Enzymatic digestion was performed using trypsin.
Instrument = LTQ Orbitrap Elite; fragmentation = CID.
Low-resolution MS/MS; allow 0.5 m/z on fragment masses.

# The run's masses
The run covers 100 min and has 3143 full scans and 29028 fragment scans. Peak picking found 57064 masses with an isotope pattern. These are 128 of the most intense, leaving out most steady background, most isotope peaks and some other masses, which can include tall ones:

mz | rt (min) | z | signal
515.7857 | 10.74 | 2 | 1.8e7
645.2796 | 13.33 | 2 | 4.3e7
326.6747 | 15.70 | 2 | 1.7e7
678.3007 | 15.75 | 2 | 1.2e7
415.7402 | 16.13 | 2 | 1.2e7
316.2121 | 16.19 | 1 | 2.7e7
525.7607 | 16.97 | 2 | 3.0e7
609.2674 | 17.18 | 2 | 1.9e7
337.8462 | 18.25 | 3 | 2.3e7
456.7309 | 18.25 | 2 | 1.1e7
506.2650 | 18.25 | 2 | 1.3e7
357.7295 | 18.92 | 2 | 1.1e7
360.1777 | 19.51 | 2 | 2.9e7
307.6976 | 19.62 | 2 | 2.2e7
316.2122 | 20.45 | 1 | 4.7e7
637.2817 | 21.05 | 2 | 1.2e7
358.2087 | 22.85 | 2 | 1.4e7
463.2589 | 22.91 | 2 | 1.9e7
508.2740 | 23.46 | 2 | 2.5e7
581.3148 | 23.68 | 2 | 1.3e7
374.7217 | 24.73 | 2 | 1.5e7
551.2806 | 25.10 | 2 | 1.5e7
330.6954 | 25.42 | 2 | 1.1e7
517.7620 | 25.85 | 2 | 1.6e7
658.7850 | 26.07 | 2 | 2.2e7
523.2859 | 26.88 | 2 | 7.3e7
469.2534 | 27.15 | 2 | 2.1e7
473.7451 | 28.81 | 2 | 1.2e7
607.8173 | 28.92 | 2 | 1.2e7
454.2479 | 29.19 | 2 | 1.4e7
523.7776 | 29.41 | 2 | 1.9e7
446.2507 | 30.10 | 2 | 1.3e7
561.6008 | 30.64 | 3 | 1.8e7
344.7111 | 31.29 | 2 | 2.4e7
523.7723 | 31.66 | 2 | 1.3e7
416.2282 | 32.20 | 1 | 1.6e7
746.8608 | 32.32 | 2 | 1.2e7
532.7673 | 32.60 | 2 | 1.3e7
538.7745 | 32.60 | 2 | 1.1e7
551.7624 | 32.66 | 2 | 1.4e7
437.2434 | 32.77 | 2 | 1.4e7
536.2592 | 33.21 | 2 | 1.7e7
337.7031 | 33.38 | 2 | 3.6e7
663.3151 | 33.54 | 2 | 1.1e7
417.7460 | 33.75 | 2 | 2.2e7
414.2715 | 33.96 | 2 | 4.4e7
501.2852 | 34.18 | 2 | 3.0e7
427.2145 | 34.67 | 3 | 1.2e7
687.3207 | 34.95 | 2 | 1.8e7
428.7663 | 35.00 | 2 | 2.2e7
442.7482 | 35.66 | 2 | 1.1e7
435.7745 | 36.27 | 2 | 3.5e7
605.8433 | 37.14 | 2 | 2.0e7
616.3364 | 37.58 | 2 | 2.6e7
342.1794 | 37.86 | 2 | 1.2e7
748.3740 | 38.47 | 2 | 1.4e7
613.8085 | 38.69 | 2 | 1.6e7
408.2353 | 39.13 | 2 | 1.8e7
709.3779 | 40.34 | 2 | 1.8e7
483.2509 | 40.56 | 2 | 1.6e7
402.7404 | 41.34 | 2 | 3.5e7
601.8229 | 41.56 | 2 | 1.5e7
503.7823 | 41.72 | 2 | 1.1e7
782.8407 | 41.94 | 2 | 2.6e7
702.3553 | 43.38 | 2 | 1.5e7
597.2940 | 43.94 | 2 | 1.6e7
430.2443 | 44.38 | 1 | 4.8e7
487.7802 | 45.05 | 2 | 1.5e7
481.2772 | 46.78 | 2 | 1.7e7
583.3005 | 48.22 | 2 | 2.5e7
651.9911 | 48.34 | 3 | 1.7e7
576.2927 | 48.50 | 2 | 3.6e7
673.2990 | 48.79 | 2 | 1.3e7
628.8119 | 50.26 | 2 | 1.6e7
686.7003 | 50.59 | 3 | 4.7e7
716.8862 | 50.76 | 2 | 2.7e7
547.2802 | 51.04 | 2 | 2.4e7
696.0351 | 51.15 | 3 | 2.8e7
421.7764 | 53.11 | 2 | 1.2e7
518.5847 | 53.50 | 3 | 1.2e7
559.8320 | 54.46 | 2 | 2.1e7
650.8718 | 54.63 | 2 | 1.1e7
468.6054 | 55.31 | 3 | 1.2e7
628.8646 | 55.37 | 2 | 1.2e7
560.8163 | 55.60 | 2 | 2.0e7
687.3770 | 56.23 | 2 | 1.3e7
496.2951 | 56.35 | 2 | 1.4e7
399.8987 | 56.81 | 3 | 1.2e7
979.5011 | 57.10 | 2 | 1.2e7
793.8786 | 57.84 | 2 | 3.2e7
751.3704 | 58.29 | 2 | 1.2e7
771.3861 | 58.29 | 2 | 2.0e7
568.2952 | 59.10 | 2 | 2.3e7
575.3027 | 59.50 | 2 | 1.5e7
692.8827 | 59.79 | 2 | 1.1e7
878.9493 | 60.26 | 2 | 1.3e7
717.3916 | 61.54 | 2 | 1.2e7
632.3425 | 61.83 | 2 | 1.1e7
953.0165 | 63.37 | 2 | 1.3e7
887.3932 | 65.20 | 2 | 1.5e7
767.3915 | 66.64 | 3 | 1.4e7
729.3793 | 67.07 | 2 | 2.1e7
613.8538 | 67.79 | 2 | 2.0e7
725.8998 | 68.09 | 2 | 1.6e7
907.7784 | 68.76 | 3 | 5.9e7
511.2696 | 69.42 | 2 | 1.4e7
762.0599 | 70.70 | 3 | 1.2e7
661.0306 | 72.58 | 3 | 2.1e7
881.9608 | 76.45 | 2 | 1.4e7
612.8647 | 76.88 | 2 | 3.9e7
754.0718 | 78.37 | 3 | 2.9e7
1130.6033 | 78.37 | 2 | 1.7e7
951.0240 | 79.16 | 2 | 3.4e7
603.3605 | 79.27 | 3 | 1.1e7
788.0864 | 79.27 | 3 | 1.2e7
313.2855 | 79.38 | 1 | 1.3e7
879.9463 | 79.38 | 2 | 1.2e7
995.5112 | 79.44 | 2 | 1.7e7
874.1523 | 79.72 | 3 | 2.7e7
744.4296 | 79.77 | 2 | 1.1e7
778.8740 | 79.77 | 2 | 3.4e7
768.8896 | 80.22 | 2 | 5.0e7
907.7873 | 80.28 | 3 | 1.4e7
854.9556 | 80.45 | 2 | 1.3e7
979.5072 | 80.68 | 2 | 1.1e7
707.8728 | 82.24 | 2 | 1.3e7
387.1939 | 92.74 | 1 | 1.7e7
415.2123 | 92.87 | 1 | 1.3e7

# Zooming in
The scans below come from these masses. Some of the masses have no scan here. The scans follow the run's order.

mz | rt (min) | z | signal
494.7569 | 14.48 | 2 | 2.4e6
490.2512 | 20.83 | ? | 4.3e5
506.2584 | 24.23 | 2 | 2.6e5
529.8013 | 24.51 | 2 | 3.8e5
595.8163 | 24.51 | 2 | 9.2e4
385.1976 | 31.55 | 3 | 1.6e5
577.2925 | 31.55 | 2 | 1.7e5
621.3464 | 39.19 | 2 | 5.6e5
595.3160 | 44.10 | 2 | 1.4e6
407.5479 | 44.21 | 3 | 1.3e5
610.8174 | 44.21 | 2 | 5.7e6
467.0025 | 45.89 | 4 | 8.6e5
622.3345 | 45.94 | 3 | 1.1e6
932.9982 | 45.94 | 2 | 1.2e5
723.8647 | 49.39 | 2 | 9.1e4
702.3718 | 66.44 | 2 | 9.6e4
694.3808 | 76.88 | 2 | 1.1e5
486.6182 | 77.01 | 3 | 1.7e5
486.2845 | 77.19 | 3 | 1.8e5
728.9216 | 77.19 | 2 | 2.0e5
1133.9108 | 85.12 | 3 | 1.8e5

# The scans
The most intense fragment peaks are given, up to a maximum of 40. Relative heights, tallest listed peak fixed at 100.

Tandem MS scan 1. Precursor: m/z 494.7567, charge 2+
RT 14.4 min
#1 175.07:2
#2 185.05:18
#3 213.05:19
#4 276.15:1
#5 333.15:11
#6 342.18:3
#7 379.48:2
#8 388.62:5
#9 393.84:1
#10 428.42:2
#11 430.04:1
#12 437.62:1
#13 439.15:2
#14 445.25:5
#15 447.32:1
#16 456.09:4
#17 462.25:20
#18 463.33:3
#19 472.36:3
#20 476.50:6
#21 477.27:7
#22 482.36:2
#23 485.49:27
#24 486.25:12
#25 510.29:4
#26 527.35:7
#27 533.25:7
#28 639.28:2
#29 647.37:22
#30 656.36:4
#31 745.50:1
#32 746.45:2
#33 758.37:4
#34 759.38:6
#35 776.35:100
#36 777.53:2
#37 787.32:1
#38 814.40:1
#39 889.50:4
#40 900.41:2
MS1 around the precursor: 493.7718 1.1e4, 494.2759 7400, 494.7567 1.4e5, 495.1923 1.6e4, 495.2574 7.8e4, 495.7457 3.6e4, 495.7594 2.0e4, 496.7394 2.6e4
Assigned peaks:
175.07	y_1 +R
276.15	y_2 +T
333.15	y_3 +G
462.25	y_4 +E
533.25	y_5 +A
647.37	y_6 +N
776.35	y_7 +E
388.62	y_7^2
889.50	y_8 +I
213.05	b_2 +VI
342.18	b_3 +E
527.35	b_5 +NA
656.36	b_6 +E
814.40	b_8 +GT
758.37	y_7-H2O
759.38	y_7-NH3
510.29	b_5-NH3
185.05	a_2
485.49	precursor-H2O^2
463.33	y_4 13C
777.53	y_7 13C
Possible sequences:
#1 VIENAEGTR (0.99)

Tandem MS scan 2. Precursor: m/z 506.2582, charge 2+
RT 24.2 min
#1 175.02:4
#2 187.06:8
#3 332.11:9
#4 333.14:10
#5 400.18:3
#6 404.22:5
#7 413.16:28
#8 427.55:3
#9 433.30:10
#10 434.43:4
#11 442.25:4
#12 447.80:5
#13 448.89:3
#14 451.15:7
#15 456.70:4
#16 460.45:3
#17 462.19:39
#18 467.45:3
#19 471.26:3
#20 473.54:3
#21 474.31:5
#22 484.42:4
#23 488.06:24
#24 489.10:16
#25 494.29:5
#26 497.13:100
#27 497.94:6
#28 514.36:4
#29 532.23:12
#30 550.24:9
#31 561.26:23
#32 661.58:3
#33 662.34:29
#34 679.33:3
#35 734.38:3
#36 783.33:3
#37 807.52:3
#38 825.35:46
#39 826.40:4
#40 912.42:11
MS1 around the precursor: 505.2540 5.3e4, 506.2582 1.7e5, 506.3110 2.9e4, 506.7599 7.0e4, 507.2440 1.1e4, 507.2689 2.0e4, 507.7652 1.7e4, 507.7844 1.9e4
Assigned peaks:
175.02	y_1 +R
333.14	y_3 +SA
462.19	y_4 +E
561.26	y_5 +V
662.34	y_6 +T
825.35	y_7 +Y
413.16	y_7^2
912.42	y_8 +S
456.70	y_8^2
187.06	b_2 +VS
451.15	b_4 +YT
550.24	b_5 +V
679.33	b_6 +E
332.11	b_3-H2O
433.30	b_4-H2O
532.23	b_5-H2O
497.13	precursor-H2O^2
434.43	b_4-H2O 13C
826.40	y_7 13C
Possible sequences:
#1 VSYTVESAR (0.99)

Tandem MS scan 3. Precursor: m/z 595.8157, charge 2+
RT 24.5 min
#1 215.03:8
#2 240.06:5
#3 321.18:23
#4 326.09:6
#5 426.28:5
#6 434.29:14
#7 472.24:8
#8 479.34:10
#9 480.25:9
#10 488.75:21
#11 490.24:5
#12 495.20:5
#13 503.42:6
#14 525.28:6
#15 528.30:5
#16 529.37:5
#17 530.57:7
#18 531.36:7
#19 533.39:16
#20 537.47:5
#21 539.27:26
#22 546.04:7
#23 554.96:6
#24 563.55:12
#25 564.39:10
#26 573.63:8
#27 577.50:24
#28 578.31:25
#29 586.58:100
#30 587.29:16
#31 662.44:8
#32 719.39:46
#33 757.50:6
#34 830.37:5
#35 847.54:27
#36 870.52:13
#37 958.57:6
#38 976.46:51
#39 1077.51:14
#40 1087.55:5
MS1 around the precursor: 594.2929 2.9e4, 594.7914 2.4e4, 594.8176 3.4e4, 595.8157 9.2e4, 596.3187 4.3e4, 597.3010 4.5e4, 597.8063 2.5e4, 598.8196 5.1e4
Assigned peaks:
321.18	y_3 +SSK
434.29	y_4 +I
533.39	y_5 +V
662.44	y_6 +E
719.39	y_7 +G
847.54	y_8 +Q
976.46	y_9 +E
488.75	y_9^2
1077.51	y_10 +T
539.27	y_10^2
215.03	b_2 +LT
472.24	b_4 +EQ
529.37	b_5 +G
757.50	b_7 +EV
870.52	b_8 +I
830.37	y_8-NH3
958.57	y_9-H2O
326.09	b_3-H2O
586.58	precursor-H2O^2
Possible sequences:
#1 LTEQGEVISSK (0.99)

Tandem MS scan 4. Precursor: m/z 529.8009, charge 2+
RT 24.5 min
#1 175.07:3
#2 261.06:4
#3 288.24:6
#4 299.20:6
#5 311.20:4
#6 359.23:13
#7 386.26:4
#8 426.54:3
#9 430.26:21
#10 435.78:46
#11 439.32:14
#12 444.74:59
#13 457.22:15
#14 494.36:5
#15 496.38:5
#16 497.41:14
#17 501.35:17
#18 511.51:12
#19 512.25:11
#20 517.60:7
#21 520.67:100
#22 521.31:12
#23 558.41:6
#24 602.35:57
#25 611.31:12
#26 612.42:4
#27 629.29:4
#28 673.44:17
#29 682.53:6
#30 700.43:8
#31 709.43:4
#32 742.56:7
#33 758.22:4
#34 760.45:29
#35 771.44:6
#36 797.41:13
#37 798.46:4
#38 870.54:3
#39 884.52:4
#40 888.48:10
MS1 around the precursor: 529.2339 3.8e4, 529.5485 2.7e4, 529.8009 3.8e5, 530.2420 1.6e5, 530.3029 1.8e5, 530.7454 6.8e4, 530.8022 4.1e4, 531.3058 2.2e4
Assigned peaks:
175.07	y_1 +R
288.24	y_2 +L
359.23	y_3 +A
430.26	y_4 +A
501.35	y_5 +A
602.35	y_6 +T
673.44	y_7 +A
760.45	y_8 +S
888.48	y_9 +Q
444.74	y_9^2
494.36	y_10^2 +V
299.20	b_3 +AVQ
386.26	b_4 +S
457.22	b_5 +A
558.41	b_6 +T
629.29	b_7 +A
700.43	b_8 +A
771.44	b_9 +A
884.52	b_10 +L
742.56	y_8-H2O
870.54	y_9-H2O
435.78	y_9-H2O^2
439.32	b_5-H2O
611.31	b_7-H2O
520.67	precursor-H2O^2
Possible sequences:
#1 AVQSATAAALR (0.99)

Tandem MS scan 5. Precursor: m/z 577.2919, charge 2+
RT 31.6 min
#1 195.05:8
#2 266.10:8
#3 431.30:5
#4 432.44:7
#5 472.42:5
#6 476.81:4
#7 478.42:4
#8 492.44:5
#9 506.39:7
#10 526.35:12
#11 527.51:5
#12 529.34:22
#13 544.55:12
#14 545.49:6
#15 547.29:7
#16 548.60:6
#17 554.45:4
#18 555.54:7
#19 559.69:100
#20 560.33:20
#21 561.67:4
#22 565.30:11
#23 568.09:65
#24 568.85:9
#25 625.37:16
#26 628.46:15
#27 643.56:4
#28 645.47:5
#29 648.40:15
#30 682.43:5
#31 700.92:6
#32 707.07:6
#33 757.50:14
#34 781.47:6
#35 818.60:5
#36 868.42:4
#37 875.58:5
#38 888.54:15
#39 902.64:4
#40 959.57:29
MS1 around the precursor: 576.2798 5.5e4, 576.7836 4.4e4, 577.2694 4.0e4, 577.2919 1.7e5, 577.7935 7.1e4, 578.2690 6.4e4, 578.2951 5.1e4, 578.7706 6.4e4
Assigned peaks:
472.42	y_4
529.34	y_5 +G
628.46	y_6 +V
757.50	y_7 +E
888.54	y_8 +M
959.57	y_9 +A
195.05	b_2 +GH
266.10	b_3 +A
526.35	b_5 +ME
625.37	b_6 +V
682.43	b_7 +G
568.09	precursor-H2O^2
527.51	b_5 13C
Possible sequences:
#1 GHAMEVGPLSR (0.99)

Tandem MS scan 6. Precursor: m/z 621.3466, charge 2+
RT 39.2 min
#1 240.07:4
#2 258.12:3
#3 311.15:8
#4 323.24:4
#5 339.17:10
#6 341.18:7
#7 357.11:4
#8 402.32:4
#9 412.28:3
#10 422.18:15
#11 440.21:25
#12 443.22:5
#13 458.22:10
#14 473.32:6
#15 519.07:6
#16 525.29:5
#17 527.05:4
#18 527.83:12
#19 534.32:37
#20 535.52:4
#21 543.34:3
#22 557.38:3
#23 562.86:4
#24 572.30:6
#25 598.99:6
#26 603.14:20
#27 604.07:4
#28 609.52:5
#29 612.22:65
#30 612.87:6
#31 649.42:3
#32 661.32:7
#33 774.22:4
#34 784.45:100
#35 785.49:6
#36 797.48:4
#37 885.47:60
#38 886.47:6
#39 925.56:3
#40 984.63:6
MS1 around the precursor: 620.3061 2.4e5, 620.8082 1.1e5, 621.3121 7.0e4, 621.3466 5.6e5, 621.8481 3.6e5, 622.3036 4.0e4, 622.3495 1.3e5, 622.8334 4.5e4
Assigned peaks:
402.32	y_4
473.32	y_5 +A
784.45	y_8 +PDV
885.47	y_9 +T
443.22	y_9^2
984.63	y_10 +V
543.34	y_11^2 +T
258.12	b_3 +VGT
357.11	b_4 +V
458.22	b_5 +T
534.32	y_11-H2O^2
240.07	b_3-H2O
339.17	b_4-H2O
440.21	b_5-H2O
612.22	precursor-H2O^2
785.49	y_8 13C
886.47	y_9 13C
Possible sequences:
#1 VGTVTPDVAGAVR (0.95)

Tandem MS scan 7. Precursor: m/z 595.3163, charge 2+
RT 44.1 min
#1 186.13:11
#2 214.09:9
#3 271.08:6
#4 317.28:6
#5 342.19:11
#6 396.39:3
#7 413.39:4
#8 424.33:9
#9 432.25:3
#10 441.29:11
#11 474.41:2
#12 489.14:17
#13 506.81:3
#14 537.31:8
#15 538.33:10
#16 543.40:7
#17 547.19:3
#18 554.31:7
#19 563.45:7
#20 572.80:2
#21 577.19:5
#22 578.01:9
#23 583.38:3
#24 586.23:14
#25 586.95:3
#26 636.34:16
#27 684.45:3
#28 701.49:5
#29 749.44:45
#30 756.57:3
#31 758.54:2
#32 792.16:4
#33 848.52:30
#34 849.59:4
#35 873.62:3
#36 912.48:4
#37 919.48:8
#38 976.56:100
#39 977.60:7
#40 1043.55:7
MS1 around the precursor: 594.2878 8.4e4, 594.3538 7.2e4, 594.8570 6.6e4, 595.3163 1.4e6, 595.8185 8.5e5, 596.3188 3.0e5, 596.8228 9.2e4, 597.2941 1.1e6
Assigned peaks:
317.28	y_3 +GLK
432.25	y_4 +D
636.34	y_6 +M[Oxidation]G
749.44	y_7 +L
848.52	y_8 +V
919.48	y_9 +A
976.56	y_10 +G
538.33	y_11^2 +V
214.09	b_2 +NV
271.08	b_3 +G
342.19	b_4 +A
441.29	b_5 +V
554.31	b_6 +L
701.49	b_7 +M[Oxidation]
758.54	b_8 +G
1043.55	b_11 +DGL
424.33	b_5-NH3
537.31	b_6-NH3
684.45	b_7-NH3
912.48	b_10-H2O
186.13	a_2
413.39	a_5
489.14	y_5 or y_10^2
586.23	precursor-H2O^2
849.59	y_8 13C
977.60	y_10 13C
Possible sequences:
#1 NVGAVLM[Oxidation]GDGLK (0.99)

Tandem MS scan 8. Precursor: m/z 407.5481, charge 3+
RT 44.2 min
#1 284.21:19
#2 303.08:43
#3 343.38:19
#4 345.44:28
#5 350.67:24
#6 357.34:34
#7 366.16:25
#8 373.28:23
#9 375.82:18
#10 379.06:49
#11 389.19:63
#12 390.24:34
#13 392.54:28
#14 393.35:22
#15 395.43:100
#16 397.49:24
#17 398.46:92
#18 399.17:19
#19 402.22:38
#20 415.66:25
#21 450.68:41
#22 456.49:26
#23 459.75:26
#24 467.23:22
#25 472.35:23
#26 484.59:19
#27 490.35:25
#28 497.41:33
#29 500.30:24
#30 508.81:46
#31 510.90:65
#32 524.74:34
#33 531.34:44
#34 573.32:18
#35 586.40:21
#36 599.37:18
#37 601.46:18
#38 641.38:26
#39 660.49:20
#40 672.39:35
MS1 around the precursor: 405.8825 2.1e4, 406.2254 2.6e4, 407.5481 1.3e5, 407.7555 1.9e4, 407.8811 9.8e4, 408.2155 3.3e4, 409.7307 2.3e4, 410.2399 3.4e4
Assigned peaks:
303.08	y_2 +QR
402.22	y_3 +V
531.34	y_4 +E
660.49	y_5 +E
366.16	y_6^2 +A
415.66	y_7^2 +V
508.81	y_9^2 +SV
490.35	b_5
459.75	b_9^2
373.28	b_4-H2O
Possible sequences:
#1 GFSVVAEEVQR (0.99)

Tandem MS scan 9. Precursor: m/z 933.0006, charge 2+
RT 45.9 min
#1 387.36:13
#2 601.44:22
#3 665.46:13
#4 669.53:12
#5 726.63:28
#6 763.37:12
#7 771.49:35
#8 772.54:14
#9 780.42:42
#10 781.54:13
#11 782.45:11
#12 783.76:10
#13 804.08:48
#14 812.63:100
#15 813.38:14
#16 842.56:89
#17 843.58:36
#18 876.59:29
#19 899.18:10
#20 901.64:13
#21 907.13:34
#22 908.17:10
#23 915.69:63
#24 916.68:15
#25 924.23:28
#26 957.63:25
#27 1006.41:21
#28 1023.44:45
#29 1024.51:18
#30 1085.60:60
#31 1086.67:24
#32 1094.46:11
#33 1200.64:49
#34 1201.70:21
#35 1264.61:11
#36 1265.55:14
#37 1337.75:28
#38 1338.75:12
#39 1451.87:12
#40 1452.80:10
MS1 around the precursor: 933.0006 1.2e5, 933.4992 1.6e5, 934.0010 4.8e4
Assigned peaks:
387.36	y_3 +VLR
601.44	y_5 +TI
771.49	y_7 +GI
842.56	y_8 +A
957.63	y_9 +D
1085.60	y_10 +Q
1200.64	y_11 +D
1337.75	y_12 +H
669.53	y_12^2
1451.87	y_13 +N
726.63	y_13^2
812.63	y_15^2 +GD
876.59	y_16^2 +K
665.46	b_6
780.42	b_7 +D
1023.44	b_9 +QD
1094.46	b_10 +A
1264.61	b_12 +GI
763.37	b_7-NH3
1006.41	b_9-NH3
924.23	precursor-H2O^2
772.54	y_7 13C
781.54	b_7 13C
843.58	y_8 13C
1024.51	b_9 13C
1086.67	y_10 13C
1201.70	y_11 13C
1338.75	y_12 13C
1452.80	y_13 13C
Possible sequences:
#1 LKGDNHDQDAGITIVLR (0.99)

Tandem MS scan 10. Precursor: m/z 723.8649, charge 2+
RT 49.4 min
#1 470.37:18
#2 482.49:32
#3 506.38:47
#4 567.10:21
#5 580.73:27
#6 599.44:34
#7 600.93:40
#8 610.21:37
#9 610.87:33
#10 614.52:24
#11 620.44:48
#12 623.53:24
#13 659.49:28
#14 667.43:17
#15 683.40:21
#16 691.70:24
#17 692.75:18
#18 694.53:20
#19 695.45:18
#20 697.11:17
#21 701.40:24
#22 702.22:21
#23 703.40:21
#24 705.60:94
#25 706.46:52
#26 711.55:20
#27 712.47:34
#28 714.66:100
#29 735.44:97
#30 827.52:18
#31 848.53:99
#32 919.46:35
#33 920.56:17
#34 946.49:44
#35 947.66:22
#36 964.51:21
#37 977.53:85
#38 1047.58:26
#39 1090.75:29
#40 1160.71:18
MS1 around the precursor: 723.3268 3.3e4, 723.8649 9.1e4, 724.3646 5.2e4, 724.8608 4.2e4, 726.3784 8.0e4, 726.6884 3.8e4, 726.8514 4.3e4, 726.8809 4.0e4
Assigned peaks:
506.38	y_4
620.44	y_5 +N
735.44	y_6 +D
848.53	y_7 +I
977.53	y_8 +E
1090.75	y_9 +L
610.21	y_10^2 +Q
667.43	y_11^2 +D
470.37	b_4
599.44	b_5 +E
712.47	b_6 +I
827.52	b_7 +D
694.53	b_6-H2O
714.66	precursor-H2O^2
Possible sequences:
#1 LDQLEIDNPAYR (0.99)

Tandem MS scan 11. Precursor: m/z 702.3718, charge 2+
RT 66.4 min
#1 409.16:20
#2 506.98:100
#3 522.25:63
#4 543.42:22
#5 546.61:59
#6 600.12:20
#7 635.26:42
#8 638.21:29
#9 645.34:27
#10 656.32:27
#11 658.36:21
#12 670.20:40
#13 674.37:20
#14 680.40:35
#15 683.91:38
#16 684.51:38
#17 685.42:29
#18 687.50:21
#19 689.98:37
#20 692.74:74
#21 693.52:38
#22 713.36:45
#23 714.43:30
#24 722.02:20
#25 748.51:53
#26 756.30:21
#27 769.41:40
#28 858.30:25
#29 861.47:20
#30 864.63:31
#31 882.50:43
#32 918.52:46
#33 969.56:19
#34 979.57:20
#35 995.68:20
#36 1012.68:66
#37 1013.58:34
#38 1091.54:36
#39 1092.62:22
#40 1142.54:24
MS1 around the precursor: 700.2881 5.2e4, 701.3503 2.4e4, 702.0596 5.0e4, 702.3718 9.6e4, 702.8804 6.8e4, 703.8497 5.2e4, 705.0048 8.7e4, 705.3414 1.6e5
Assigned peaks:
409.16	y_3 +DM[Oxidation]K
522.25	y_4 +L
635.26	y_5 +L
748.51	y_6 +L
861.47	y_7 +L
918.52	y_8 +G
656.32	b_7
769.41	b_8 +L
882.50	b_9 +L
995.68	b_10 +L
Possible sequences:
#1 IADDAGLLLLDM[Oxidation]K (0.90)

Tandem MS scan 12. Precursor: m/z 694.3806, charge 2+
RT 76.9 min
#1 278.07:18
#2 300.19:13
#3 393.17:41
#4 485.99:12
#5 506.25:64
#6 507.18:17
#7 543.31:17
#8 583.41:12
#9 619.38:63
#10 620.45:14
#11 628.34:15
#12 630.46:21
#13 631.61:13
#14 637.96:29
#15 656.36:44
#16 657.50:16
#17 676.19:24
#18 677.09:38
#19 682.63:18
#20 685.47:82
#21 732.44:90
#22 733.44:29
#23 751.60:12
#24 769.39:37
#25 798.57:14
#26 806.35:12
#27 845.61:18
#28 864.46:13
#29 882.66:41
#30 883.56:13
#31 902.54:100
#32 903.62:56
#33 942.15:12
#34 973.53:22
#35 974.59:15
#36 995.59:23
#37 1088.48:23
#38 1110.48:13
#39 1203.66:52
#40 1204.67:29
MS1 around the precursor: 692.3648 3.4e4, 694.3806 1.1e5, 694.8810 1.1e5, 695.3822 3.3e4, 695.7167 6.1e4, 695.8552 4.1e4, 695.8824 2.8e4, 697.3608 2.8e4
Against scan 11, the neutral mass is about 15.98 Da lighter. Recurring here: scan 11's b_7, b_8 and b_10. Moved by the same mass: that scan's y_3 to 393.17, y_4 to 506.25, y_5 to 619.38, y_6 to 732.44, y_7 to 845.61.
Assigned peaks:
278.07	y_2 +MK
393.17	y_3 +D
506.25	y_4 +L
619.38	y_5 +L
732.44	y_6 +L
845.61	y_7 +L
902.54	y_8 +G
973.53	y_9 +A
1088.48	y_10 +D
1203.66	y_11 +D
637.96	y_12^2 +A
300.19	b_3 +IAD
543.31	b_6 +DAG
656.36	b_7 +L
769.39	b_8 +L
995.59	b_10 +LL
1110.48	b_11 +D
864.46	b_9-H2O
628.34	a_7
685.47	precursor-H2O^2
507.18	y_4 13C
620.45	y_5 13C
657.50	b_7 13C
733.44	y_6 13C
903.62	y_8 13C
974.59	y_9 13C
1204.67	y_11 13C
Possible sequences:
#1 IADDAGLLLLDMK (0.99)

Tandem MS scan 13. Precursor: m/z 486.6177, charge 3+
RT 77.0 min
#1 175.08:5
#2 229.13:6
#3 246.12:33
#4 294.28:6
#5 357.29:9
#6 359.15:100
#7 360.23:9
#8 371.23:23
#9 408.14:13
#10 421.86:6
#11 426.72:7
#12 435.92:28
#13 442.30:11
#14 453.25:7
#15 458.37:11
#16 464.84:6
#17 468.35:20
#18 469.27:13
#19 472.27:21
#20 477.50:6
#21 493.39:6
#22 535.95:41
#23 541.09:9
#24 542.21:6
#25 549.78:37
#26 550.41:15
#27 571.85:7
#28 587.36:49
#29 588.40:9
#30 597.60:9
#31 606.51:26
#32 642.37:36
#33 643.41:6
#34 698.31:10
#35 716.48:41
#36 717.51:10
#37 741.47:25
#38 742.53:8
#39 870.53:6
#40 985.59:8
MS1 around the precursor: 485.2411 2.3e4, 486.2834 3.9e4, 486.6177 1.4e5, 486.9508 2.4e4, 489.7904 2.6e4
Assigned peaks:
175.08	y_1 +R
246.12	y_2 +A
359.15	y_3 +I
472.27	y_4 +L
587.36	y_5 +D
294.28	y_5^2
716.48	y_6 +E
408.14	y_7^2 +V
464.84	y_8^2 +L
442.30	b_4
642.37	b_6 +SL
741.47	b_7 +V
371.23	b_7^2
870.53	b_8 +E
435.92	b_8^2
985.59	b_9 +D
493.39	b_9^2
549.78	b_10^2 +L
606.51	b_11^2 +I
229.13	y_2-NH3
426.72	b_8-H2O^2
541.09	b_10-H2O^2
597.60	b_11-H2O^2
360.23	y_3 13C
588.40	y_5 13C
643.41	b_6 13C
717.51	y_6 13C
742.53	b_7 13C
Possible sequences:
#1 AKLESLVEDLIAR at M+1 (0.50)
#2 AKLESIVEDLIAR at M+1 (0.50)
The I/L forms fit the peaks equally well.

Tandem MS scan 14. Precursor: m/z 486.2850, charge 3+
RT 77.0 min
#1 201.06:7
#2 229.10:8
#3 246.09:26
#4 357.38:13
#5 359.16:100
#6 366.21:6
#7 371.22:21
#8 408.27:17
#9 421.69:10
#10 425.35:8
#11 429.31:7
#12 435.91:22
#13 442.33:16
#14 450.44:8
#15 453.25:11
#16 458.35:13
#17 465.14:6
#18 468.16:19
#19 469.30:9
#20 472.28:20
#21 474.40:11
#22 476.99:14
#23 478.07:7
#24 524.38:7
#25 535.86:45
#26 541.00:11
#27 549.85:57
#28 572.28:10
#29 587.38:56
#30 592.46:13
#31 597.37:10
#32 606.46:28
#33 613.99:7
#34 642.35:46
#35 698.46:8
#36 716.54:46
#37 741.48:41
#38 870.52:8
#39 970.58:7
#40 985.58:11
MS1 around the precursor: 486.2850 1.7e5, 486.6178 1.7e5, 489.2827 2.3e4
Assigned peaks:
246.09	y_2 +AR
359.16	y_3 +I
472.28	y_4 +L
587.38	y_5 +D
716.54	y_6 +E
408.27	y_7^2 +V
465.14	y_8^2 +I
442.33	b_4
741.48	b_7 +SIV
371.22	b_7^2
870.52	b_8 +E
435.91	b_8^2
985.58	b_9 +D
549.85	b_10^2 +L
606.46	b_11^2 +I
229.10	y_2-NH3
425.35	b_4-NH3
541.00	b_10-H2O^2
597.37	b_11-H2O^2
642.35	b_6 or b_12^2
Possible sequences:
#1 AKLESIVEDLIAR (0.65)
#2 AKLESLVEDLIAR (0.35)
The I/L forms fit the peaks equally well.

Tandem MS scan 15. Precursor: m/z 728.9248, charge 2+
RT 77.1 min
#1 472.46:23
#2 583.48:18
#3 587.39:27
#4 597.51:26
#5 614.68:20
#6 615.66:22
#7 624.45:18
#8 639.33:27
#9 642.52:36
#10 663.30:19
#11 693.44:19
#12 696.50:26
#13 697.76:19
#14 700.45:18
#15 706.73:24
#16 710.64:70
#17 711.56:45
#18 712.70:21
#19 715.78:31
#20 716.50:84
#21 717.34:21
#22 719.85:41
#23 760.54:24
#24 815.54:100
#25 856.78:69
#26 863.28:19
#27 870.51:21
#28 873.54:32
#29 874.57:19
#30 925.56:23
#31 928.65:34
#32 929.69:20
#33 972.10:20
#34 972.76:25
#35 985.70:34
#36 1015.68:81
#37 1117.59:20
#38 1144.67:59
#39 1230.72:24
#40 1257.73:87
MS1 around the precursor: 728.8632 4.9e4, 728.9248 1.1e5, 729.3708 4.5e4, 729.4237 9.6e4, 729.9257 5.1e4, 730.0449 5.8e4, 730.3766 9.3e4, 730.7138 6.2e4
Assigned peaks:
472.46	y_4
587.39	y_5 +D
716.50	y_6 +E
815.54	y_7 +V
928.65	y_8 +I
1015.68	y_9 +S
1144.67	y_10 +E
1257.73	y_11 +L
693.44	y_12^2 +K
642.52	b_6
870.51	b_8 +VE
985.70	b_9 +D
624.45	b_6-H2O
719.85	precursor-H2O^2
717.34	y_6 13C
929.69	y_8 13C
Possible sequences:
#1 AKLESIVEDLIAR (0.65)
#2 AKLESLVEDLIAR (0.35)
The I/L forms fit the peaks equally well.

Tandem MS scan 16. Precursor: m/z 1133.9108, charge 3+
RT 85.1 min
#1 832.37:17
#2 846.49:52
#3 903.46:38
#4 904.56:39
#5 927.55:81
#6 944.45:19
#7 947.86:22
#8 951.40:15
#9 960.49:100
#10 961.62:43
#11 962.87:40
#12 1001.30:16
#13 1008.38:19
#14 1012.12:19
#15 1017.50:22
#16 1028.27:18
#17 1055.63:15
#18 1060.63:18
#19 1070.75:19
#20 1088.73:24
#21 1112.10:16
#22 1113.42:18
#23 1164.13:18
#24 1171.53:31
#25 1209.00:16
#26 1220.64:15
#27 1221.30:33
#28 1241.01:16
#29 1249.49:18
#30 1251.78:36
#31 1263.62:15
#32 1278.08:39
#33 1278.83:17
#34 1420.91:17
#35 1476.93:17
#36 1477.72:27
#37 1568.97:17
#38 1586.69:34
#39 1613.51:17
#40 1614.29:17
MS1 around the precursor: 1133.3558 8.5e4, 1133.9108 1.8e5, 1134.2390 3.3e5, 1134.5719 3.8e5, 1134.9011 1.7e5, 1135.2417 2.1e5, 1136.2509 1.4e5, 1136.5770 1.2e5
Assigned peaks:
846.49	y_8
903.46	y_9 +G
960.49	y_10 +G
1263.62	y_13 +GFV
1477.72	y_15 +VD
832.37	b_16^2
1171.53	b_22^2
1220.64	b_23^2 +V
1249.49	b_24^2 +G
1278.08	b_25^2 +G
1476.93	b_29^2
1613.51	b_32^2 +TTA
1088.73	b_21-H2O^2
1568.97	b_31-H2O^2
Possible sequences:
#1 ADFALETFGPDADKLAFLVDGFVGGPGMITTAR (0.90)

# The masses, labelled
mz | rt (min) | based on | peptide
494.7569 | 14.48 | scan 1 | VIENAEGTR
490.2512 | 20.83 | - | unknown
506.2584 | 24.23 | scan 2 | VSYTVESAR
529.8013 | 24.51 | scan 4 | AVQSATAAALR
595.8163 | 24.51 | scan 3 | LTEQGEVISSK
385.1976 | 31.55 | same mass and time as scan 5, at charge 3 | GHAMEVGPLSR
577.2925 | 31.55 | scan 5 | GHAMEVGPLSR
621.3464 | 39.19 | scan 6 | VGTVTPDVAGAVR
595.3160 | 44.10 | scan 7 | NVGAVLM[Oxidation]GDGLK
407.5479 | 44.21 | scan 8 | GFSVVAEEVQR
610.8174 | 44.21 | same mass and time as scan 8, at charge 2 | GFSVVAEEVQR
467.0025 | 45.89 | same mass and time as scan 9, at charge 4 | LKGDNHDQDAGITIVLR
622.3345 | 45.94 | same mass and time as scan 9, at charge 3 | LKGDNHDQDAGITIVLR
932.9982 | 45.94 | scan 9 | LKGDNHDQDAGITIVLR
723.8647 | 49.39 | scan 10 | LDQLEIDNPAYR
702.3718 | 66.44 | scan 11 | IADDAGLLLLDM[Oxidation]K
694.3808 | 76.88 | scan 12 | IADDAGLLLLDMK
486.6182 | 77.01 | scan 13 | AKLESLVEDLIAR at M+1 (I or L uncertain)
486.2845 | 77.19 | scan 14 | AKLESIVEDLIAR (I or L uncertain)
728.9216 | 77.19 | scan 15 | AKLESIVEDLIAR (I or L uncertain)
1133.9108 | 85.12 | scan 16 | ADFALETFGPDADKLAFLVDGFVGGPGMITTAR